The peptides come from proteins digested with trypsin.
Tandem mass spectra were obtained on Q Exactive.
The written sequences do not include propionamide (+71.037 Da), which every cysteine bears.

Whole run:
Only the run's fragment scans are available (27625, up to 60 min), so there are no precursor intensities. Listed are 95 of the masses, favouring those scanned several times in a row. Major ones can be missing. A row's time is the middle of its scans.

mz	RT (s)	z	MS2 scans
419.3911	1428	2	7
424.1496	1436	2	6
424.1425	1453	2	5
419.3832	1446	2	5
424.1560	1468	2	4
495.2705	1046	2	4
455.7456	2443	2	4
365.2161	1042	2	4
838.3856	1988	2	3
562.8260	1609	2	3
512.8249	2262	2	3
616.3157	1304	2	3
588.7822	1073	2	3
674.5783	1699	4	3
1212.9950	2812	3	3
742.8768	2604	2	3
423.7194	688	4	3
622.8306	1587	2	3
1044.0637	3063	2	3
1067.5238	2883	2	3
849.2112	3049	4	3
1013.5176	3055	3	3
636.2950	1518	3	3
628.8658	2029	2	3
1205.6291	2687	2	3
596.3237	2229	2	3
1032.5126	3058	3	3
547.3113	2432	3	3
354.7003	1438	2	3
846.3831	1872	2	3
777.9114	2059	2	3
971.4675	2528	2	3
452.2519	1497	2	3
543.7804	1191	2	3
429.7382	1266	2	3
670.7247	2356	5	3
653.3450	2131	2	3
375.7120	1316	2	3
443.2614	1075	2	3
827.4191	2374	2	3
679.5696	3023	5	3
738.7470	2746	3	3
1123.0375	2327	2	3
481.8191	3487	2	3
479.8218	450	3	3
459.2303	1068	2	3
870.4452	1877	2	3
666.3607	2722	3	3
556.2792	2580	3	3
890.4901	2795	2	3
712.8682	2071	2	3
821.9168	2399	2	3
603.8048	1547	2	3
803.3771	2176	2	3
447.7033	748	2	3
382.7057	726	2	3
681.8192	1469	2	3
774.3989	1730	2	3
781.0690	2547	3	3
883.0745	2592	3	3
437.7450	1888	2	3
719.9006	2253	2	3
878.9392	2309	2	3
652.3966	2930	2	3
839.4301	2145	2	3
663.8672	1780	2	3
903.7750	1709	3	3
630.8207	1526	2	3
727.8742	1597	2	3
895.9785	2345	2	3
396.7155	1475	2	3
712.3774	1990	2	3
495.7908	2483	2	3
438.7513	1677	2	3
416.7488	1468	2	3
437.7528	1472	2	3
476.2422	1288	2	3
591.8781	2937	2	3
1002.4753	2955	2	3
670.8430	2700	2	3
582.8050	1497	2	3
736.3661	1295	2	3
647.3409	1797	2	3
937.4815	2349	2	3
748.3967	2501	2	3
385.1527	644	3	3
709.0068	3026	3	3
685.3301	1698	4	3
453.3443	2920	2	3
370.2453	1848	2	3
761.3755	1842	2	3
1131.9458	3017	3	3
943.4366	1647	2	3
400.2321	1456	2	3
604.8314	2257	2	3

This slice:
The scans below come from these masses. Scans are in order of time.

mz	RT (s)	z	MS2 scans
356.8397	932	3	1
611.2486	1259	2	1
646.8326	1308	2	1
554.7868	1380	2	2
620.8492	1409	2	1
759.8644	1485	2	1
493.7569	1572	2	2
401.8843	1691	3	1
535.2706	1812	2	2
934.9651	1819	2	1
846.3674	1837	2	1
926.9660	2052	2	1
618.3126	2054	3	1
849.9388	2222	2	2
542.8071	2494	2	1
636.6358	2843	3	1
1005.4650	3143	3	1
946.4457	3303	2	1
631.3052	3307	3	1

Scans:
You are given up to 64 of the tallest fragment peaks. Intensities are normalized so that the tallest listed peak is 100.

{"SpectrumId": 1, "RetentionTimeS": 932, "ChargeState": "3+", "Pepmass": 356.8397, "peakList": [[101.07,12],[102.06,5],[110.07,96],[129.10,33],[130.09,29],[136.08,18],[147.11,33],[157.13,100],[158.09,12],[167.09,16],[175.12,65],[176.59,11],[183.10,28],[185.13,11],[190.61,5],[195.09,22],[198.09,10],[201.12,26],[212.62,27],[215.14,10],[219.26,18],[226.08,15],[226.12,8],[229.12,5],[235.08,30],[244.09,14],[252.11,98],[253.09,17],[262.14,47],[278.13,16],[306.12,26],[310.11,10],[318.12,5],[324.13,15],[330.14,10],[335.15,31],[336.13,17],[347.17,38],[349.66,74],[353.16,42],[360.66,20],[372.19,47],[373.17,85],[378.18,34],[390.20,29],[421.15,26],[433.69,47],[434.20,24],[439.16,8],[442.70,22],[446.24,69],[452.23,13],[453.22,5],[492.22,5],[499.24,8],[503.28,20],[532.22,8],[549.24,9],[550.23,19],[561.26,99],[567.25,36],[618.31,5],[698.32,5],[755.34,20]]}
Suggested sequence: ALEGHDVGDR
Probability correct: 99%
Interpreted peaks: imm E at 102.06, imm H at 110.07, a2 at 157.13, y1-NH3 at 158.09, GH-CO internal at 167.09, y1 at 175.12, b2 at 185.13, GH internal at 195.09, EGH-H2O internal at 306.12, GHD internal at 310.11, EGH internal at 324.13, y3-NH3 at 330.14, y3 at 347.17, y6++ at 349.66, y7++ at 378.18, y8-H2O++ at 433.69, EGHD internal at 439.16, y8++ at 442.70, y4 at 446.24, y9++ at 499.24, y5 at 561.26, y6 at 698.32, y7 at 755.34
Another precursor seems to contribute: NHTVDIQDK, 3+, precursor 357.18. Ions: y1 at 147.11, b2 at 252.11, y2 at 262.14, b3 at 353.16, y3 at 390.20, b4 at 452.23, y4 at 503.28, b5 at 567.25, y5 at 618.31

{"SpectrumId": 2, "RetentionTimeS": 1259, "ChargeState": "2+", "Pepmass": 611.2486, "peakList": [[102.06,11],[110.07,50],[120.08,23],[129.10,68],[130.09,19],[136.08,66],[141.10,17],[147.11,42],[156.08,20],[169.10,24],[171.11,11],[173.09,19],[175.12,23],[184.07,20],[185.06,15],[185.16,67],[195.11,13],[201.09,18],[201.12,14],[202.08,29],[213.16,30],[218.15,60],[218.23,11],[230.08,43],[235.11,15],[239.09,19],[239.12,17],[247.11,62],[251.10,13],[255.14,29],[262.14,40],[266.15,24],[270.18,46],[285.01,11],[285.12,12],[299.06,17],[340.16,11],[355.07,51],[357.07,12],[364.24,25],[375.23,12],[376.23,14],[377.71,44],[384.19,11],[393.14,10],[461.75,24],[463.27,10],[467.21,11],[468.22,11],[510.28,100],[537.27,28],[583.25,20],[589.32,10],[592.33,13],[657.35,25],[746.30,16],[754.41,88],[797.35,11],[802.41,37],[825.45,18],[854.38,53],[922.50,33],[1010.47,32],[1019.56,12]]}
Suggested sequence: NDYDQTHTPM
Probability correct: 25%
Interpreted peaks: imm H at 110.07, imm Y at 136.08, a2 at 202.08, b2 at 230.08, y2 at 247.11, b3 at 393.14, y4-H2O at 467.21

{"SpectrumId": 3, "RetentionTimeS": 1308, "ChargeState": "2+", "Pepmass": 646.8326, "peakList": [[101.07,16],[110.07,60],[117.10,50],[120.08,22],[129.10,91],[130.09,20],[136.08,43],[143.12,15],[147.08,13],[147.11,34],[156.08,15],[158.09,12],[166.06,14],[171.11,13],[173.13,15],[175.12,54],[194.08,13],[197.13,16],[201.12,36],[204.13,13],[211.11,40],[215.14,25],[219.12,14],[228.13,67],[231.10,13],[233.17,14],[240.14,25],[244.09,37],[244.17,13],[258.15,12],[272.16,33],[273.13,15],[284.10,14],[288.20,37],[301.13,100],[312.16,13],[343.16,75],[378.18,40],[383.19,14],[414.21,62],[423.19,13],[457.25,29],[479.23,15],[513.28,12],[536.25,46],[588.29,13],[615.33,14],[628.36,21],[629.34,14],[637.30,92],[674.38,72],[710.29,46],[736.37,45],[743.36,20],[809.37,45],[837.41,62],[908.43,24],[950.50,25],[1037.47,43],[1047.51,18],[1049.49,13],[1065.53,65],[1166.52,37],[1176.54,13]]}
Suggested sequence: VQDLTVTGTCGK
Probability correct: 99%
Interpreted peaks: imm Q at 101.07, y1-H2O at 129.10, y1-NH3 at 130.09, y1 at 147.11, y2 at 204.13, b2-NH3 at 211.11, b2 at 228.13, b3 at 343.16, y3 at 378.18, y4 at 479.23, y5 at 536.25, y11-H2O++ at 588.29, y6 at 637.30, y7 at 736.37, y8 at 837.41, y9 at 950.50, y10-H2O at 1047.51, y10 at 1065.53

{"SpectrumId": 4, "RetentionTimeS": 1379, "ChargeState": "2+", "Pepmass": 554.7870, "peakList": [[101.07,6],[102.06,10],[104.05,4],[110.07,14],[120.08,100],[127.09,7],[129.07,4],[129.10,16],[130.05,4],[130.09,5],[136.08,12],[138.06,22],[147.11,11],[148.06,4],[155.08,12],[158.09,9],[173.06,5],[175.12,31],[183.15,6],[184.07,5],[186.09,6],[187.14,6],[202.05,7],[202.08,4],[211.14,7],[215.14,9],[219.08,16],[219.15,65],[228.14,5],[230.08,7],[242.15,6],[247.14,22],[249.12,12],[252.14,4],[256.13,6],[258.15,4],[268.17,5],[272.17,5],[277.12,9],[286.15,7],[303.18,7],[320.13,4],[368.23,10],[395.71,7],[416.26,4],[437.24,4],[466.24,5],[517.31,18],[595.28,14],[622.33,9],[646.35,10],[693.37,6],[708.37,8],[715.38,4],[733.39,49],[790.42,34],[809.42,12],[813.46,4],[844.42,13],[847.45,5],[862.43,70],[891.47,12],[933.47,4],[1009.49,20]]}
Suggested sequence: VFESETLQR
Probability correct: 99%
Interpreted peaks: imm Q at 101.07, imm E at 102.06, imm F at 120.08, y1-NH3 at 158.09, y1 at 175.12, TL-CO internal at 187.14, TL internal at 215.14, a2 at 219.15, LQ internal at 242.15, b2 at 247.14, FE-CO internal at 249.12, FE internal at 277.12, y2-NH3 at 286.15, y2 at 303.18, y3 at 416.26, y4 at 517.31, y5 at 646.35, y6-H2O at 715.38, y6 at 733.39, y7-H2O at 844.42, y7 at 862.43, y8 at 1009.49

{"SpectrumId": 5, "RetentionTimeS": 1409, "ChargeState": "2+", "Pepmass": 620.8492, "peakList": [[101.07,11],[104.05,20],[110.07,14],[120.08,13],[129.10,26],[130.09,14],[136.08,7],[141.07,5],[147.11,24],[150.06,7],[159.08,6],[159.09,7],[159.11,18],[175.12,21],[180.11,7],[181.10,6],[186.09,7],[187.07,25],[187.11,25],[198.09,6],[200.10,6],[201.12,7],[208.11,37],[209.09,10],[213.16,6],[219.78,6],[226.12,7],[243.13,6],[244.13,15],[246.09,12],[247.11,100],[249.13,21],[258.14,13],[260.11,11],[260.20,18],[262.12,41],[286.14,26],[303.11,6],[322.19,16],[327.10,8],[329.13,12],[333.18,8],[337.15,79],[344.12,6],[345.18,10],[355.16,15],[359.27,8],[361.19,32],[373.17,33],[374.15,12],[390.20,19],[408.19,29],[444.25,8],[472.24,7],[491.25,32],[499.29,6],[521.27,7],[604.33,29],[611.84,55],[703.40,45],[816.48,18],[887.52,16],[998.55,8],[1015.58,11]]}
Suggested sequence: QPQAIVITGGEK
Probability correct: 99%
Interpreted peaks: a1 at 101.07, y1-H2O at 129.10, y1-NH3 at 130.09, TG-H2O internal at 141.07, y1 at 147.11, TG internal at 159.08, GE internal at 187.07, QA internal at 200.10, b2-H2O at 208.11, b2-NH3 at 209.09, IV internal at 213.16, b2 at 226.12, y2-H2O at 258.14, y3 at 333.18, b3-NH3 at 337.15, y4-NH3 at 373.17, y4 at 390.20, b4-NH3 at 408.19, y5 at 491.25, y10-H2O++ at 499.29, b5-NH3 at 521.27, y6 at 604.33, prec-H2O++ at 611.84, y7 at 703.40, y8 at 816.48, y9 at 887.52, y10-NH3 at 998.55, y10 at 1015.58

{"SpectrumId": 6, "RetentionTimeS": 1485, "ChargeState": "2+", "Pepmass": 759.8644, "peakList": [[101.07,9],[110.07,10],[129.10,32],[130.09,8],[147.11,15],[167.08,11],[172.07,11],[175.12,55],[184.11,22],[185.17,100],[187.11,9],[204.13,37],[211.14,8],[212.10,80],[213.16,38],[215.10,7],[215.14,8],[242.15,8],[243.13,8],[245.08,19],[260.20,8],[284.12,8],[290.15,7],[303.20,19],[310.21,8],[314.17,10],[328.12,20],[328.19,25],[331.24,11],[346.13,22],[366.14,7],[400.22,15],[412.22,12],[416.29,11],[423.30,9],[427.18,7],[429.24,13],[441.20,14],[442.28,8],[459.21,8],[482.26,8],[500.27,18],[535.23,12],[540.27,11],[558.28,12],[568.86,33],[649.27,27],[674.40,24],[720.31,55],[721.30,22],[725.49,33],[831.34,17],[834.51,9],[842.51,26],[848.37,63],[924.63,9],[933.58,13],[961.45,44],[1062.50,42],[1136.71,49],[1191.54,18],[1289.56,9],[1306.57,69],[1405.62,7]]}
Suggested sequence: IVDETLQANNMDR
Probability correct: 99%
Interpreted peaks: imm Q at 101.07, y1 at 175.12, a2 at 185.17, VD-CO internal at 187.11, b2 at 213.16, VD internal at 215.10, TL internal at 215.14, LQ internal at 242.15, DE internal at 245.08, y2 at 290.15, DET-H2O internal at 328.12, b3 at 328.19, DET internal at 346.13, DETL internal at 459.21, y4 at 535.23, b5-H2O at 540.27, b5 at 558.28, y5 at 649.27, y6 at 720.31, y7-NH3 at 831.34, y7 at 848.37, y8 at 961.45, y9 at 1062.50, y10 at 1191.54, y11-NH3 at 1289.56, y11 at 1306.57
Another precursor seems to contribute: GNPNPDAKPIVLVGK, 2+, precursor 759.94. Ions: y1 at 147.11, b2 at 172.07, y2 at 204.13, y3 at 303.20, y4 at 416.29, y7 at 725.49, y11 at 1136.71

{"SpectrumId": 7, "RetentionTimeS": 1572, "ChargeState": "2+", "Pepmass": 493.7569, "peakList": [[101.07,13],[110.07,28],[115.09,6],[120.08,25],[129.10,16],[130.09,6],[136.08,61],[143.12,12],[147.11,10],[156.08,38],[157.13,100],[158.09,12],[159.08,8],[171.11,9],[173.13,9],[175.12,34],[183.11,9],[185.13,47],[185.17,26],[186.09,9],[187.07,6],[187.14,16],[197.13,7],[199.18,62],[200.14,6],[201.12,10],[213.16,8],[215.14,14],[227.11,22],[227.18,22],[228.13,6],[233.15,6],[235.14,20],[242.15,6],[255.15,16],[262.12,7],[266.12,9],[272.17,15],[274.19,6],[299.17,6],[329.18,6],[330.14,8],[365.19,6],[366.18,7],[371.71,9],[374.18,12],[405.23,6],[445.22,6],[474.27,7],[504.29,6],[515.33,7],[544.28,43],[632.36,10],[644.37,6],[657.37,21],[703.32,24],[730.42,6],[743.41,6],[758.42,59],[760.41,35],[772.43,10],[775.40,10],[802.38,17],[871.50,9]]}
Suggested sequence: AIVGSNAFAH
Probability correct: 99%
Interpreted peaks: imm H at 110.07, imm F at 120.08, y1 at 156.08, a2 at 157.13, b2 at 185.13, y2 at 227.11, GSNA internal at 330.14, y3 at 374.18, y4 at 445.22, y7 at 703.32, y8 at 802.38

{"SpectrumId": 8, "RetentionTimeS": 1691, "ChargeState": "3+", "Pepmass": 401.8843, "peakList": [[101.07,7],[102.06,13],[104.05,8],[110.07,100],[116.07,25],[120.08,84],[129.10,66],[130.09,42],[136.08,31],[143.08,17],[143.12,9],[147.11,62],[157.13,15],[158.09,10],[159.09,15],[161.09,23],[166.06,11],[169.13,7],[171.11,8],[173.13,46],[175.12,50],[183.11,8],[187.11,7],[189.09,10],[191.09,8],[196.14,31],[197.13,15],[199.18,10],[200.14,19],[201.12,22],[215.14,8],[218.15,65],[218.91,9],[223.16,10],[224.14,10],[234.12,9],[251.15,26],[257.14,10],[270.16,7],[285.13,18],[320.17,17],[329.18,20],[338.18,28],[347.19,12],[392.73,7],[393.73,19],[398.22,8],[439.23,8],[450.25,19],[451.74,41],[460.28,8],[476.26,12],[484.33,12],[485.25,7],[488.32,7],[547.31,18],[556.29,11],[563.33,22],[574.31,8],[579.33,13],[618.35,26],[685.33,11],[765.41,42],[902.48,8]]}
Suggested sequence: TSLHFASLEAK
Probability correct: 99%
Interpreted peaks: imm E at 102.06, imm H at 110.07, imm F at 120.08, y1-H2O at 129.10, y1-NH3 at 130.09, y1 at 147.11, a2 at 161.09, b2 at 189.09, y2-H2O at 200.14, y2-NH3 at 201.12, y2 at 218.15, LH-CO internal at 223.16, LH internal at 251.15, HF-CO internal at 257.14, HF internal at 285.13, SLH-H2O internal at 320.17, y3-H2O at 329.18, SLH internal at 338.18, y3 at 347.19, LHF internal at 398.22, b4 at 439.23, y8++ at 451.74, y4 at 460.28, SLHF internal at 485.25, y5 at 547.31, y6 at 618.35, y7 at 765.41, y8 at 902.48

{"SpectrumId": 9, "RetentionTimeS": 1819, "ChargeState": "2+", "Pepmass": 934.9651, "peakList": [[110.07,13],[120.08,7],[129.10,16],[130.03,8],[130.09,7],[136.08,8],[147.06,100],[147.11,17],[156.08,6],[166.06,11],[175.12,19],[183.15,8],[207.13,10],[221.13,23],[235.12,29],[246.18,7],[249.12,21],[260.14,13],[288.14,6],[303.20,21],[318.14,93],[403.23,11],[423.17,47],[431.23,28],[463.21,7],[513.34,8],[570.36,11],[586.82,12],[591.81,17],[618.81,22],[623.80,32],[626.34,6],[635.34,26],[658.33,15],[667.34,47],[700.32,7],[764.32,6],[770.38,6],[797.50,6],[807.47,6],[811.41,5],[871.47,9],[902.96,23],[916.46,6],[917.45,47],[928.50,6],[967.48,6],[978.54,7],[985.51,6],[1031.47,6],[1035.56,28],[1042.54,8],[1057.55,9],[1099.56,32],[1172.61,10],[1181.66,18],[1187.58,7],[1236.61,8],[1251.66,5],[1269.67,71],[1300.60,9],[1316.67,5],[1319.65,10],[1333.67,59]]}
Suggested sequence: TFCIPHGGGGPGM(+15.99)GPIGVK
Probability correct: 98%
Interpreted peaks: imm H at 110.07, imm F at 120.08, y1-H2O at 129.10, y1-NH3 at 130.09, y1 at 147.11, a2 at 221.13, y2 at 246.18, b2 at 249.12, y3 at 303.20, b3 at 423.17, PHGGGG internal at 463.21, y5 at 513.34, y6 at 570.36, y14-CH4SO++ at 586.82, y14++ at 618.81, y15-CH4SO++ at 635.34, y15++ at 667.34, b6 at 770.38, y9-CH4SO at 807.47, y9 at 871.47, prec-CH4SO++ at 902.96, y10 at 928.50, y12-CH4SO at 978.54, y11 at 985.51, y13-CH4SO at 1035.56, y12 at 1042.54, y13 at 1099.56, y14-CH4SO at 1172.61, y14 at 1236.61, y15-CH4SO at 1269.67, y15 at 1333.67

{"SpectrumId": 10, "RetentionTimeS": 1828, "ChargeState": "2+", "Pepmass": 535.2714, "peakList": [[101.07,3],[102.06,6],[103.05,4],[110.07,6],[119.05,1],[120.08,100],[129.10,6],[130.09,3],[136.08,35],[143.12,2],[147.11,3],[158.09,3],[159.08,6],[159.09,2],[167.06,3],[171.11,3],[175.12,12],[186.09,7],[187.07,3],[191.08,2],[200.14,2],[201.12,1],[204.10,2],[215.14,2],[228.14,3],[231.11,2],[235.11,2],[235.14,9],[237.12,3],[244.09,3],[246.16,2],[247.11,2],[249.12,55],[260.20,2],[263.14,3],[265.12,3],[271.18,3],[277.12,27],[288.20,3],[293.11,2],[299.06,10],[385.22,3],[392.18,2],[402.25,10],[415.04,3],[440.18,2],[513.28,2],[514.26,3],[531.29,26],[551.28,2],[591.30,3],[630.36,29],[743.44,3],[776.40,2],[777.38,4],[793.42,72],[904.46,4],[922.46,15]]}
Suggested sequence: FEYVENLR
Probability correct: 99%
Interpreted peaks: imm E at 102.06, imm F at 120.08, imm Y at 136.08, y1-NH3 at 158.09, y1 at 175.12, NL-CO internal at 200.14, NL internal at 228.14, YV-CO internal at 235.14, EN internal at 244.09, a2 at 249.12, YV internal at 263.14, EY-CO internal at 265.12, y2-NH3 at 271.18, b2 at 277.12, y2 at 288.20, EY internal at 293.11, EYV internal at 392.18, y3 at 402.25, b3 at 440.18, y4-H2O at 513.28, y4-NH3 at 514.26, y4 at 531.29, y5 at 630.36, y6-NH3 at 776.40, y6 at 793.42, y7-H2O at 904.46, y7 at 922.46

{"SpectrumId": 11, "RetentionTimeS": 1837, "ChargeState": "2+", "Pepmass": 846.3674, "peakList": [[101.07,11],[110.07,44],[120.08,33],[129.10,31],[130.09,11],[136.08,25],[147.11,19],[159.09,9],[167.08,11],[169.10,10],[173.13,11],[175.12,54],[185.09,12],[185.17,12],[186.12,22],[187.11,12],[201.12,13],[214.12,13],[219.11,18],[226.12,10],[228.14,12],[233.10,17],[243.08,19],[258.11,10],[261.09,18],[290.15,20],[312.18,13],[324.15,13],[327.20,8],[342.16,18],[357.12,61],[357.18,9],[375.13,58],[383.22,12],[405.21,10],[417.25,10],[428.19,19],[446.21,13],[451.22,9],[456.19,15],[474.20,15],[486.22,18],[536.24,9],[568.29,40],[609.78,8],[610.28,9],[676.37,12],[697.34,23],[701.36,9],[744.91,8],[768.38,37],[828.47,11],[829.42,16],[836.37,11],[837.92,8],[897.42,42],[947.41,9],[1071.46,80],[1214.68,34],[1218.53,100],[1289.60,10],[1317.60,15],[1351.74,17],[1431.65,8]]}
Suggested sequence: EMNVFCEAEGQAHR
Probability correct: 99%
Interpreted peaks: imm Q at 101.07, imm H at 110.07, imm F at 120.08, y1 at 175.12, NV-CO internal at 186.12, NV internal at 214.12, a2 at 233.10, b2-H2O at 243.08, AEG internal at 258.11, b2 at 261.09, y2 at 312.18, b3-H2O at 357.12, b3 at 375.13, y3 at 383.22, a4 at 446.21, b4 at 474.20, y9++ at 536.24, y5 at 568.29, y10++ at 609.78, y10++ isotope at 610.28, y6 at 697.34, y7 at 768.38, y8 at 897.42, y9 at 1071.46, y10 at 1218.53, y11 at 1317.60, y12 at 1431.65

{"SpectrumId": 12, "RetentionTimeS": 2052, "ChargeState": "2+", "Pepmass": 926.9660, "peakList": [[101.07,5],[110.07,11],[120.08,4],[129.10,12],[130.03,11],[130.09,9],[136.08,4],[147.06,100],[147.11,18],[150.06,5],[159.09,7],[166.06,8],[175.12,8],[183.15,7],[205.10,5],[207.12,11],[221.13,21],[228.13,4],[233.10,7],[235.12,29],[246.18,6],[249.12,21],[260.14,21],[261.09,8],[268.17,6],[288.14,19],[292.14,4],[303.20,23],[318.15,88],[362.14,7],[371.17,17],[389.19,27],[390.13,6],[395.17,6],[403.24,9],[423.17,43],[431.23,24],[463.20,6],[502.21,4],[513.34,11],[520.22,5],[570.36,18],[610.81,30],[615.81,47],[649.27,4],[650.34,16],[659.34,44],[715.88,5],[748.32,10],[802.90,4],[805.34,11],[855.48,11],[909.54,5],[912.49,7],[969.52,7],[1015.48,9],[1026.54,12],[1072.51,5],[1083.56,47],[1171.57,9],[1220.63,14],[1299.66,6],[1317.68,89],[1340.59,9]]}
Compared with scan 9, this peptide measures about 16.00 Da lighter. Recurring here: that scan's b2, b3, y1, y2, y3, y5 and y6. Moved by the same mass: scan 9's y9 to 855.48, y10 to 912.49, y11 to 969.52, y12 to 1026.54, y13 to 1083.56.
Suggested sequence: TFCIPHGGGGPGMGPIGVK
Probability correct: 99%
Interpreted peaks: imm H at 110.07, imm F at 120.08, y1-H2O at 129.10, y1-NH3 at 130.09, y1 at 147.11, PH-CO internal at 207.12, a2 at 221.13, PH internal at 235.12, y2 at 246.18, b2 at 249.12, CI-CO internal at 260.14, GPI internal at 268.17, CI internal at 288.14, PHG internal at 292.14, y3 at 303.20, a3 at 395.17, b3 at 423.17, PHGGGG internal at 463.20, y5 at 513.34, y6 at 570.36, y14++ at 610.81, y15++ at 659.34, y16++ at 715.88, y17++ at 802.90, y9 at 855.48, y10 at 912.49, y11 at 969.52, y12 at 1026.54, y13 at 1083.56, y14 at 1220.63, y15 at 1317.68, b14 at 1340.59

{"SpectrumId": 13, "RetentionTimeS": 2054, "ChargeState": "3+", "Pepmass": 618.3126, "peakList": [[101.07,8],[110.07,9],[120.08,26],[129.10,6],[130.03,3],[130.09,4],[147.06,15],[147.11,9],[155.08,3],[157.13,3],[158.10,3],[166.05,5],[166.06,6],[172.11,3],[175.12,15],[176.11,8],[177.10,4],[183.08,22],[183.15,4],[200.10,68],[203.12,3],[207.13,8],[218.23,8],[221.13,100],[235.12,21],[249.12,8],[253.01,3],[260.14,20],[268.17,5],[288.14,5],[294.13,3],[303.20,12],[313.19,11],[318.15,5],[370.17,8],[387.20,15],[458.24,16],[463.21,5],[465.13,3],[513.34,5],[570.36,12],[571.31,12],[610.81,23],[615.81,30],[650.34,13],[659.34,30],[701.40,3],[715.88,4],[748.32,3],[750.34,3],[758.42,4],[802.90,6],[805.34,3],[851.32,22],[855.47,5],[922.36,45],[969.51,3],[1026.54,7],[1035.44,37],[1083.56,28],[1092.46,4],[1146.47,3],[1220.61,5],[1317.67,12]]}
The same neutral mass as scan 12, in a different charge state and at about the same time. Recurring here: scan 12's y12, y13, y14, y14++, y15, y15++, y16++ and y17++.
Suggested sequence: TFCIPHGGGGPGMGPIGVK
Probability correct: 99%
Interpreted peaks: imm H at 110.07, imm F at 120.08, y1-H2O at 129.10, y1-NH3 at 130.09, y1 at 147.11, a2 at 221.13, b2 at 249.12, GPI internal at 268.17, y3 at 303.20, PHGGGG internal at 463.21, y5 at 513.34, y6 at 570.36, y14++ at 610.81, y15++ at 659.34, y7 at 701.40, y16++ at 715.88, y8 at 758.42, y17++ at 802.90, y9 at 855.47, y11 at 969.51, y12 at 1026.54, y13 at 1083.56, y14 at 1220.61, y15 at 1317.67

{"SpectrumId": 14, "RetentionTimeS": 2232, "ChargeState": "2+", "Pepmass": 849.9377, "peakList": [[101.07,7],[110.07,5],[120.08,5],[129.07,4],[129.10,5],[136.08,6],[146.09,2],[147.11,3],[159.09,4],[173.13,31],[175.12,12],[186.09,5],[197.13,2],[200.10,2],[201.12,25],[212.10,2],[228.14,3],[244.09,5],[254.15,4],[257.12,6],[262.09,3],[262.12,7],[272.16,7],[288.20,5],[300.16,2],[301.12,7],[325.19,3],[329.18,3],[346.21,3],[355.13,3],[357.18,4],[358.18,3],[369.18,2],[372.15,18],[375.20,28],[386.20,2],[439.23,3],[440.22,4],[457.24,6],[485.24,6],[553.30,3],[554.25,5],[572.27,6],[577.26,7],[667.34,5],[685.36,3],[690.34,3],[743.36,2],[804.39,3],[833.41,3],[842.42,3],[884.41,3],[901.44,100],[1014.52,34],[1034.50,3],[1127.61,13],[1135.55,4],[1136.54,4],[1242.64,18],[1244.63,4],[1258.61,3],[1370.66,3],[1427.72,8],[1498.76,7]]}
Suggested sequence: TVAGQDILPNISDAER
Probability correct: 99%
Interpreted peaks: imm Q at 101.07, AG internal at 129.07, a2 at 173.13, y1 at 175.12, GQ internal at 186.09, b2 at 201.12, PN internal at 212.10, NI internal at 228.14, QD internal at 244.09, b3-H2O at 254.15, AGQ internal at 257.12, b3 at 272.16, GQD internal at 301.12, LPN internal at 325.19, b4 at 329.18, QDI internal at 357.18, y3-NH3 at 358.18, AGQD internal at 372.15, y3 at 375.20, b5-H2O at 439.23, b5-NH3 at 440.22, b5 at 457.24, b6-H2O at 554.25, b6 at 572.27, y5 at 577.26, b7-H2O at 667.34, b7 at 685.36, y6 at 690.34, y7 at 804.39, y8-NH3 at 884.41, y8 at 901.44, y9 at 1014.52, y10 at 1127.61, y11 at 1242.64, y13 at 1427.72, y14 at 1498.76

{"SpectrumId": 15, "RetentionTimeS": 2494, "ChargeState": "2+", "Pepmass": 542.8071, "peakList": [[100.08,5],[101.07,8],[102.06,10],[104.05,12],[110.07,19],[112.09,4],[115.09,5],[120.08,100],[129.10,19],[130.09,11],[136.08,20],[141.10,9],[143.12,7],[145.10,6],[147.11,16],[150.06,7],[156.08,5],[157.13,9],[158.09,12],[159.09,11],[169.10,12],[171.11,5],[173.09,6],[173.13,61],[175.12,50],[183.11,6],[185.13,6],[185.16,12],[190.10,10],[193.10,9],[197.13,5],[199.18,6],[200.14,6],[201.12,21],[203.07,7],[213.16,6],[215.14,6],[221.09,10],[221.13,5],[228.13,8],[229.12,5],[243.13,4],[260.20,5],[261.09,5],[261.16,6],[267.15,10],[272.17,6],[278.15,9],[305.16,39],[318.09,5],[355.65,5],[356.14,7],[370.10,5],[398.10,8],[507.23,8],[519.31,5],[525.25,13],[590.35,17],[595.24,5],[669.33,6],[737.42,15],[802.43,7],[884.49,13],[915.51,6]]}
Suggested sequence: SLFFASTALK
Probability correct: 99%
Interpreted peaks: imm F at 120.08, y1-H2O at 129.10, y1-NH3 at 130.09, y1 at 147.11, a2 at 173.13, b2-H2O at 183.11, b2 at 201.12, y2 at 260.20, y5 at 519.31, y6 at 590.35, y7 at 737.42, y8 at 884.49

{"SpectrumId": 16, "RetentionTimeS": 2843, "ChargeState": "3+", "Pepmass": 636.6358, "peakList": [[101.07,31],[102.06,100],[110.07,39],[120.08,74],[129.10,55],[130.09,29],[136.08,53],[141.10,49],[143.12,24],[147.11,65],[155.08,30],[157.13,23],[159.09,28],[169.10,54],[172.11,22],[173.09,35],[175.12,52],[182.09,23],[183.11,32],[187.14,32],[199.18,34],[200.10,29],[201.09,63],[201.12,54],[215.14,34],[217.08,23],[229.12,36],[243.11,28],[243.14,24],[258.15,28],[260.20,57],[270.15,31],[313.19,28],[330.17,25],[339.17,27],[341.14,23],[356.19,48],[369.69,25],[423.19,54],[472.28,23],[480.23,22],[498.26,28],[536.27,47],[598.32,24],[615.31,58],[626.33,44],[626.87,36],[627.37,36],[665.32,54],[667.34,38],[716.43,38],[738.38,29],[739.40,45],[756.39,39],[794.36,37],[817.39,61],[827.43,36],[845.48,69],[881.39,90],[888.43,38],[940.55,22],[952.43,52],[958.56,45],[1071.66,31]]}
Suggested sequence: QNLIESAAEASEELM(+15.99)EK
Probability correct: 99%
Interpreted peaks: a1 at 101.07, imm E at 102.06, y1-H2O at 129.10, y1-NH3 at 130.09, y1 at 147.11, b2 at 243.11, y2-H2O at 258.15, IES internal at 330.17, b3-NH3 at 339.17, b3 at 356.19, y3 at 423.19, y4 at 536.27, b5 at 598.32, y5 at 665.32, b6-H2O at 667.34, b7-H2O at 738.38, b7 at 756.39, y6 at 794.36, y7-CH4SO at 817.39, b8 at 827.43, y7 at 881.39, y8-CH4SO at 888.43, y8 at 952.43

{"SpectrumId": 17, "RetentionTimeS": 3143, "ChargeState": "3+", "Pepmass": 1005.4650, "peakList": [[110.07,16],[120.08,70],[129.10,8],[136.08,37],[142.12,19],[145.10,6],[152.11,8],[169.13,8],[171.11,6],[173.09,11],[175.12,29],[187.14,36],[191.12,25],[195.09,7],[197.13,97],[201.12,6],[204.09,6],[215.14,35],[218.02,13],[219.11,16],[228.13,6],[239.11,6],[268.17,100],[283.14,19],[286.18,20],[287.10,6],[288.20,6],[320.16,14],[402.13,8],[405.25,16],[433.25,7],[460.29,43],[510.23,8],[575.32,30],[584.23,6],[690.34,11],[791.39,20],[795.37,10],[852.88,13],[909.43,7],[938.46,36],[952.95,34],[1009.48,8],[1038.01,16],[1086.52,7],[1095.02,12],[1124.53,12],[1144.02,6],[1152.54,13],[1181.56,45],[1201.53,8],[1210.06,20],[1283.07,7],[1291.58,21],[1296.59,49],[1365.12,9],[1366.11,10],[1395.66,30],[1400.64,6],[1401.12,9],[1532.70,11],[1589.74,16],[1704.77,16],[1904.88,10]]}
Suggested sequence: LTAFYDDNGISIDGHVDGWFTDDTALR
Probability correct: 99%
Interpreted peaks: imm H at 110.07, imm F at 120.08, imm Y at 136.08, TA-CO internal at 145.10, GI internal at 171.11, TA internal at 173.09, y1 at 175.12, a2 at 187.14, AF-CO internal at 191.12, GH internal at 195.09, b2-H2O at 197.13, IS internal at 201.12, b2 at 215.14, AF internal at 219.11, b3-H2O at 268.17, b3 at 286.18, DNG internal at 287.10, y2 at 288.20, TAF internal at 320.16, DDNG internal at 402.13, a4 at 405.25, b4 at 433.25, y4 at 460.29, y5 at 575.32, y6 at 690.34, y7 at 791.39, y14++ at 795.37, y15++ at 852.88, y16++ at 909.43, y8 at 938.46, y17++ at 952.95, y18++ at 1009.48, y19++ at 1038.01, y20-NH3++ at 1086.52, y20++ at 1095.02, y9 at 1124.53, y21-NH3++ at 1144.02, y21++ at 1152.54, y10 at 1181.56, y22-NH3++ at 1201.53, y22++ at 1210.06, y23-NH3++ at 1283.07, y23++ at 1291.58, y11 at 1296.59, y24++ at 1365.12, y12 at 1395.66, y25++ at 1400.64, y13 at 1532.70, y14 at 1589.74, y15 at 1704.77, y17 at 1904.88

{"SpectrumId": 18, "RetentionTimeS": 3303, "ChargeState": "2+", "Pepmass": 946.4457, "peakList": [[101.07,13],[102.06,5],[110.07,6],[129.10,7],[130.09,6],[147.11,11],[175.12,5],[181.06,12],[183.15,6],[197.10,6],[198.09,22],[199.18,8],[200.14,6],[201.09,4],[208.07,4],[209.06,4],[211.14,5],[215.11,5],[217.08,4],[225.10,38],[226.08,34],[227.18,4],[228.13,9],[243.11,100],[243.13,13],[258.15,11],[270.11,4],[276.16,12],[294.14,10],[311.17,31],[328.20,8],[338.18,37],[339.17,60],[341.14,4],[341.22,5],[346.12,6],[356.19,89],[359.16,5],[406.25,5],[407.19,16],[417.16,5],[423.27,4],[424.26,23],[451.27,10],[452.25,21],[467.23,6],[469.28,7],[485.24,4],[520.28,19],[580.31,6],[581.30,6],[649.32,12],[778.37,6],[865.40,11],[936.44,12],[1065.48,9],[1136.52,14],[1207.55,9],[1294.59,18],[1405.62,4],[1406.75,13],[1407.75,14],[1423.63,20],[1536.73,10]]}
Against scan 16, this peptide measures about 16.01 Da lighter. Shared peaks include that scan's b2, b3 and y1. Moved by the same mass: that scan's y5 to 649.32, y7 to 865.40, y8 to 936.44.
Suggested sequence: QNLIESAAEASEELMEK
Probability correct: 90%
Interpreted peaks: a1 at 101.07, imm E at 102.06, y1-H2O at 129.10, y1-NH3 at 130.09, y1 at 147.11, LI-CO internal at 199.18, NL-CO internal at 200.14, AE internal at 201.09, a2 at 215.11, ES internal at 217.08, b2-H2O at 225.10, b2-NH3 at 226.08, LI internal at 227.18, NL internal at 228.13, b2 at 243.11, IE internal at 243.13, y2-H2O at 258.15, y2 at 276.16, a3 at 328.20, b3-H2O at 338.18, b3-NH3 at 339.17, NLI internal at 341.22, SEE internal at 346.12, b3 at 356.19, ESAA internal at 359.16, EASE internal at 417.16, b4-H2O at 451.27, b4-NH3 at 452.25, b4 at 469.28, y4 at 520.28, b5-H2O at 580.31, b5-NH3 at 581.30, y5 at 649.32, y6 at 778.37, y7 at 865.40, y8 at 936.44, y9 at 1065.48, y10 at 1136.52, y11 at 1207.55, y12 at 1294.59, y13-H2O at 1405.62, y13 at 1423.63, y14 at 1536.73

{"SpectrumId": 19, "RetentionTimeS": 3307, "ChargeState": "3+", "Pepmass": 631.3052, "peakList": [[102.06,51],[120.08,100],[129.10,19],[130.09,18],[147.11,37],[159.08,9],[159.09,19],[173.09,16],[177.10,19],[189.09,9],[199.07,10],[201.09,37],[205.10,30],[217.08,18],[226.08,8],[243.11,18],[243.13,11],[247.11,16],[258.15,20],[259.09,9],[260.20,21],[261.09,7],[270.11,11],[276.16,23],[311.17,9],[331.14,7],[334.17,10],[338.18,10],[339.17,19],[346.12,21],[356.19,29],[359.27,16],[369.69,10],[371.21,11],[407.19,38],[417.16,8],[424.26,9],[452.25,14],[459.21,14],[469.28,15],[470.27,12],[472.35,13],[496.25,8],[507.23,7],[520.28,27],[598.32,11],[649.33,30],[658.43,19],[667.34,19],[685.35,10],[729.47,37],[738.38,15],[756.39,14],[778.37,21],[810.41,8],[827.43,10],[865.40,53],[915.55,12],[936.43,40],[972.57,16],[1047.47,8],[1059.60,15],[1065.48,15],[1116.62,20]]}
Same neutral mass as scan 18, in a different charge state and at about the same time. The peaks in common include scan 18's y1, y2, y4, y5, y6, y7, y8 and y9.
Suggested sequence: QNLIESAAEASEELMEK
Probability correct: 99%
Interpreted peaks: imm E at 102.06, y1-H2O at 129.10, y1-NH3 at 130.09, y1 at 147.11, SA internal at 159.08, AE-CO internal at 173.09, ES-CO internal at 189.09, ES-H2O internal at 199.07, AE internal at 201.09, ES internal at 217.08, b2-NH3 at 226.08, b2 at 243.11, IE internal at 243.13, y2-H2O at 258.15, EE internal at 259.09, ME internal at 261.09, y2 at 276.16, b3-H2O at 338.18, b3-NH3 at 339.17, SEE internal at 346.12, b3 at 356.19, y3 at 407.19, EASE internal at 417.16, b4-NH3 at 452.25, SEEL internal at 459.21, b4 at 469.28, y4 at 520.28, b5 at 598.32, y5 at 649.33, b6-H2O at 667.34, b6 at 685.35, b7-H2O at 738.38, b7 at 756.39, y6 at 778.37, b8-NH3 at 810.41, b8 at 827.43, y7 at 865.40, y8 at 936.43, y9-H2O at 1047.47, y9 at 1065.48

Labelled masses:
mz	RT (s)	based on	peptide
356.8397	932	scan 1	ALEGHDVGDR
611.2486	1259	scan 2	NDYDQTHTPM (only a guess)
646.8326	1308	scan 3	VQDLTVTGTCGK
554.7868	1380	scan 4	VFESETLQR
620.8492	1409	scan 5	QPQAIVITGGEK
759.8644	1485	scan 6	IVDETLQANNMDR
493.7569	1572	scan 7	AIVGSNAFAH
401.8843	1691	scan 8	TSLHFASLEAK
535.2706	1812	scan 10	FEYVENLR
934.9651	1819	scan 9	TFCIPHGGGGPGM(+15.99)GPIGVK
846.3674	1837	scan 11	EMNVFCEAEGQAHR
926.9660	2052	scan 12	TFCIPHGGGGPGMGPIGVK
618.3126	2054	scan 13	TFCIPHGGGGPGMGPIGVK
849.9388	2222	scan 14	TVAGQDILPNISDAER
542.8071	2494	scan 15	SLFFASTALK
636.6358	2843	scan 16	QNLIESAAEASEELM(+15.99)EK
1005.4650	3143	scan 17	LTAFYDDNGISIDGHVDGWFTDDTALR
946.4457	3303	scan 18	QNLIESAAEASEELMEK
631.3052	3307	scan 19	QNLIESAAEASEELMEK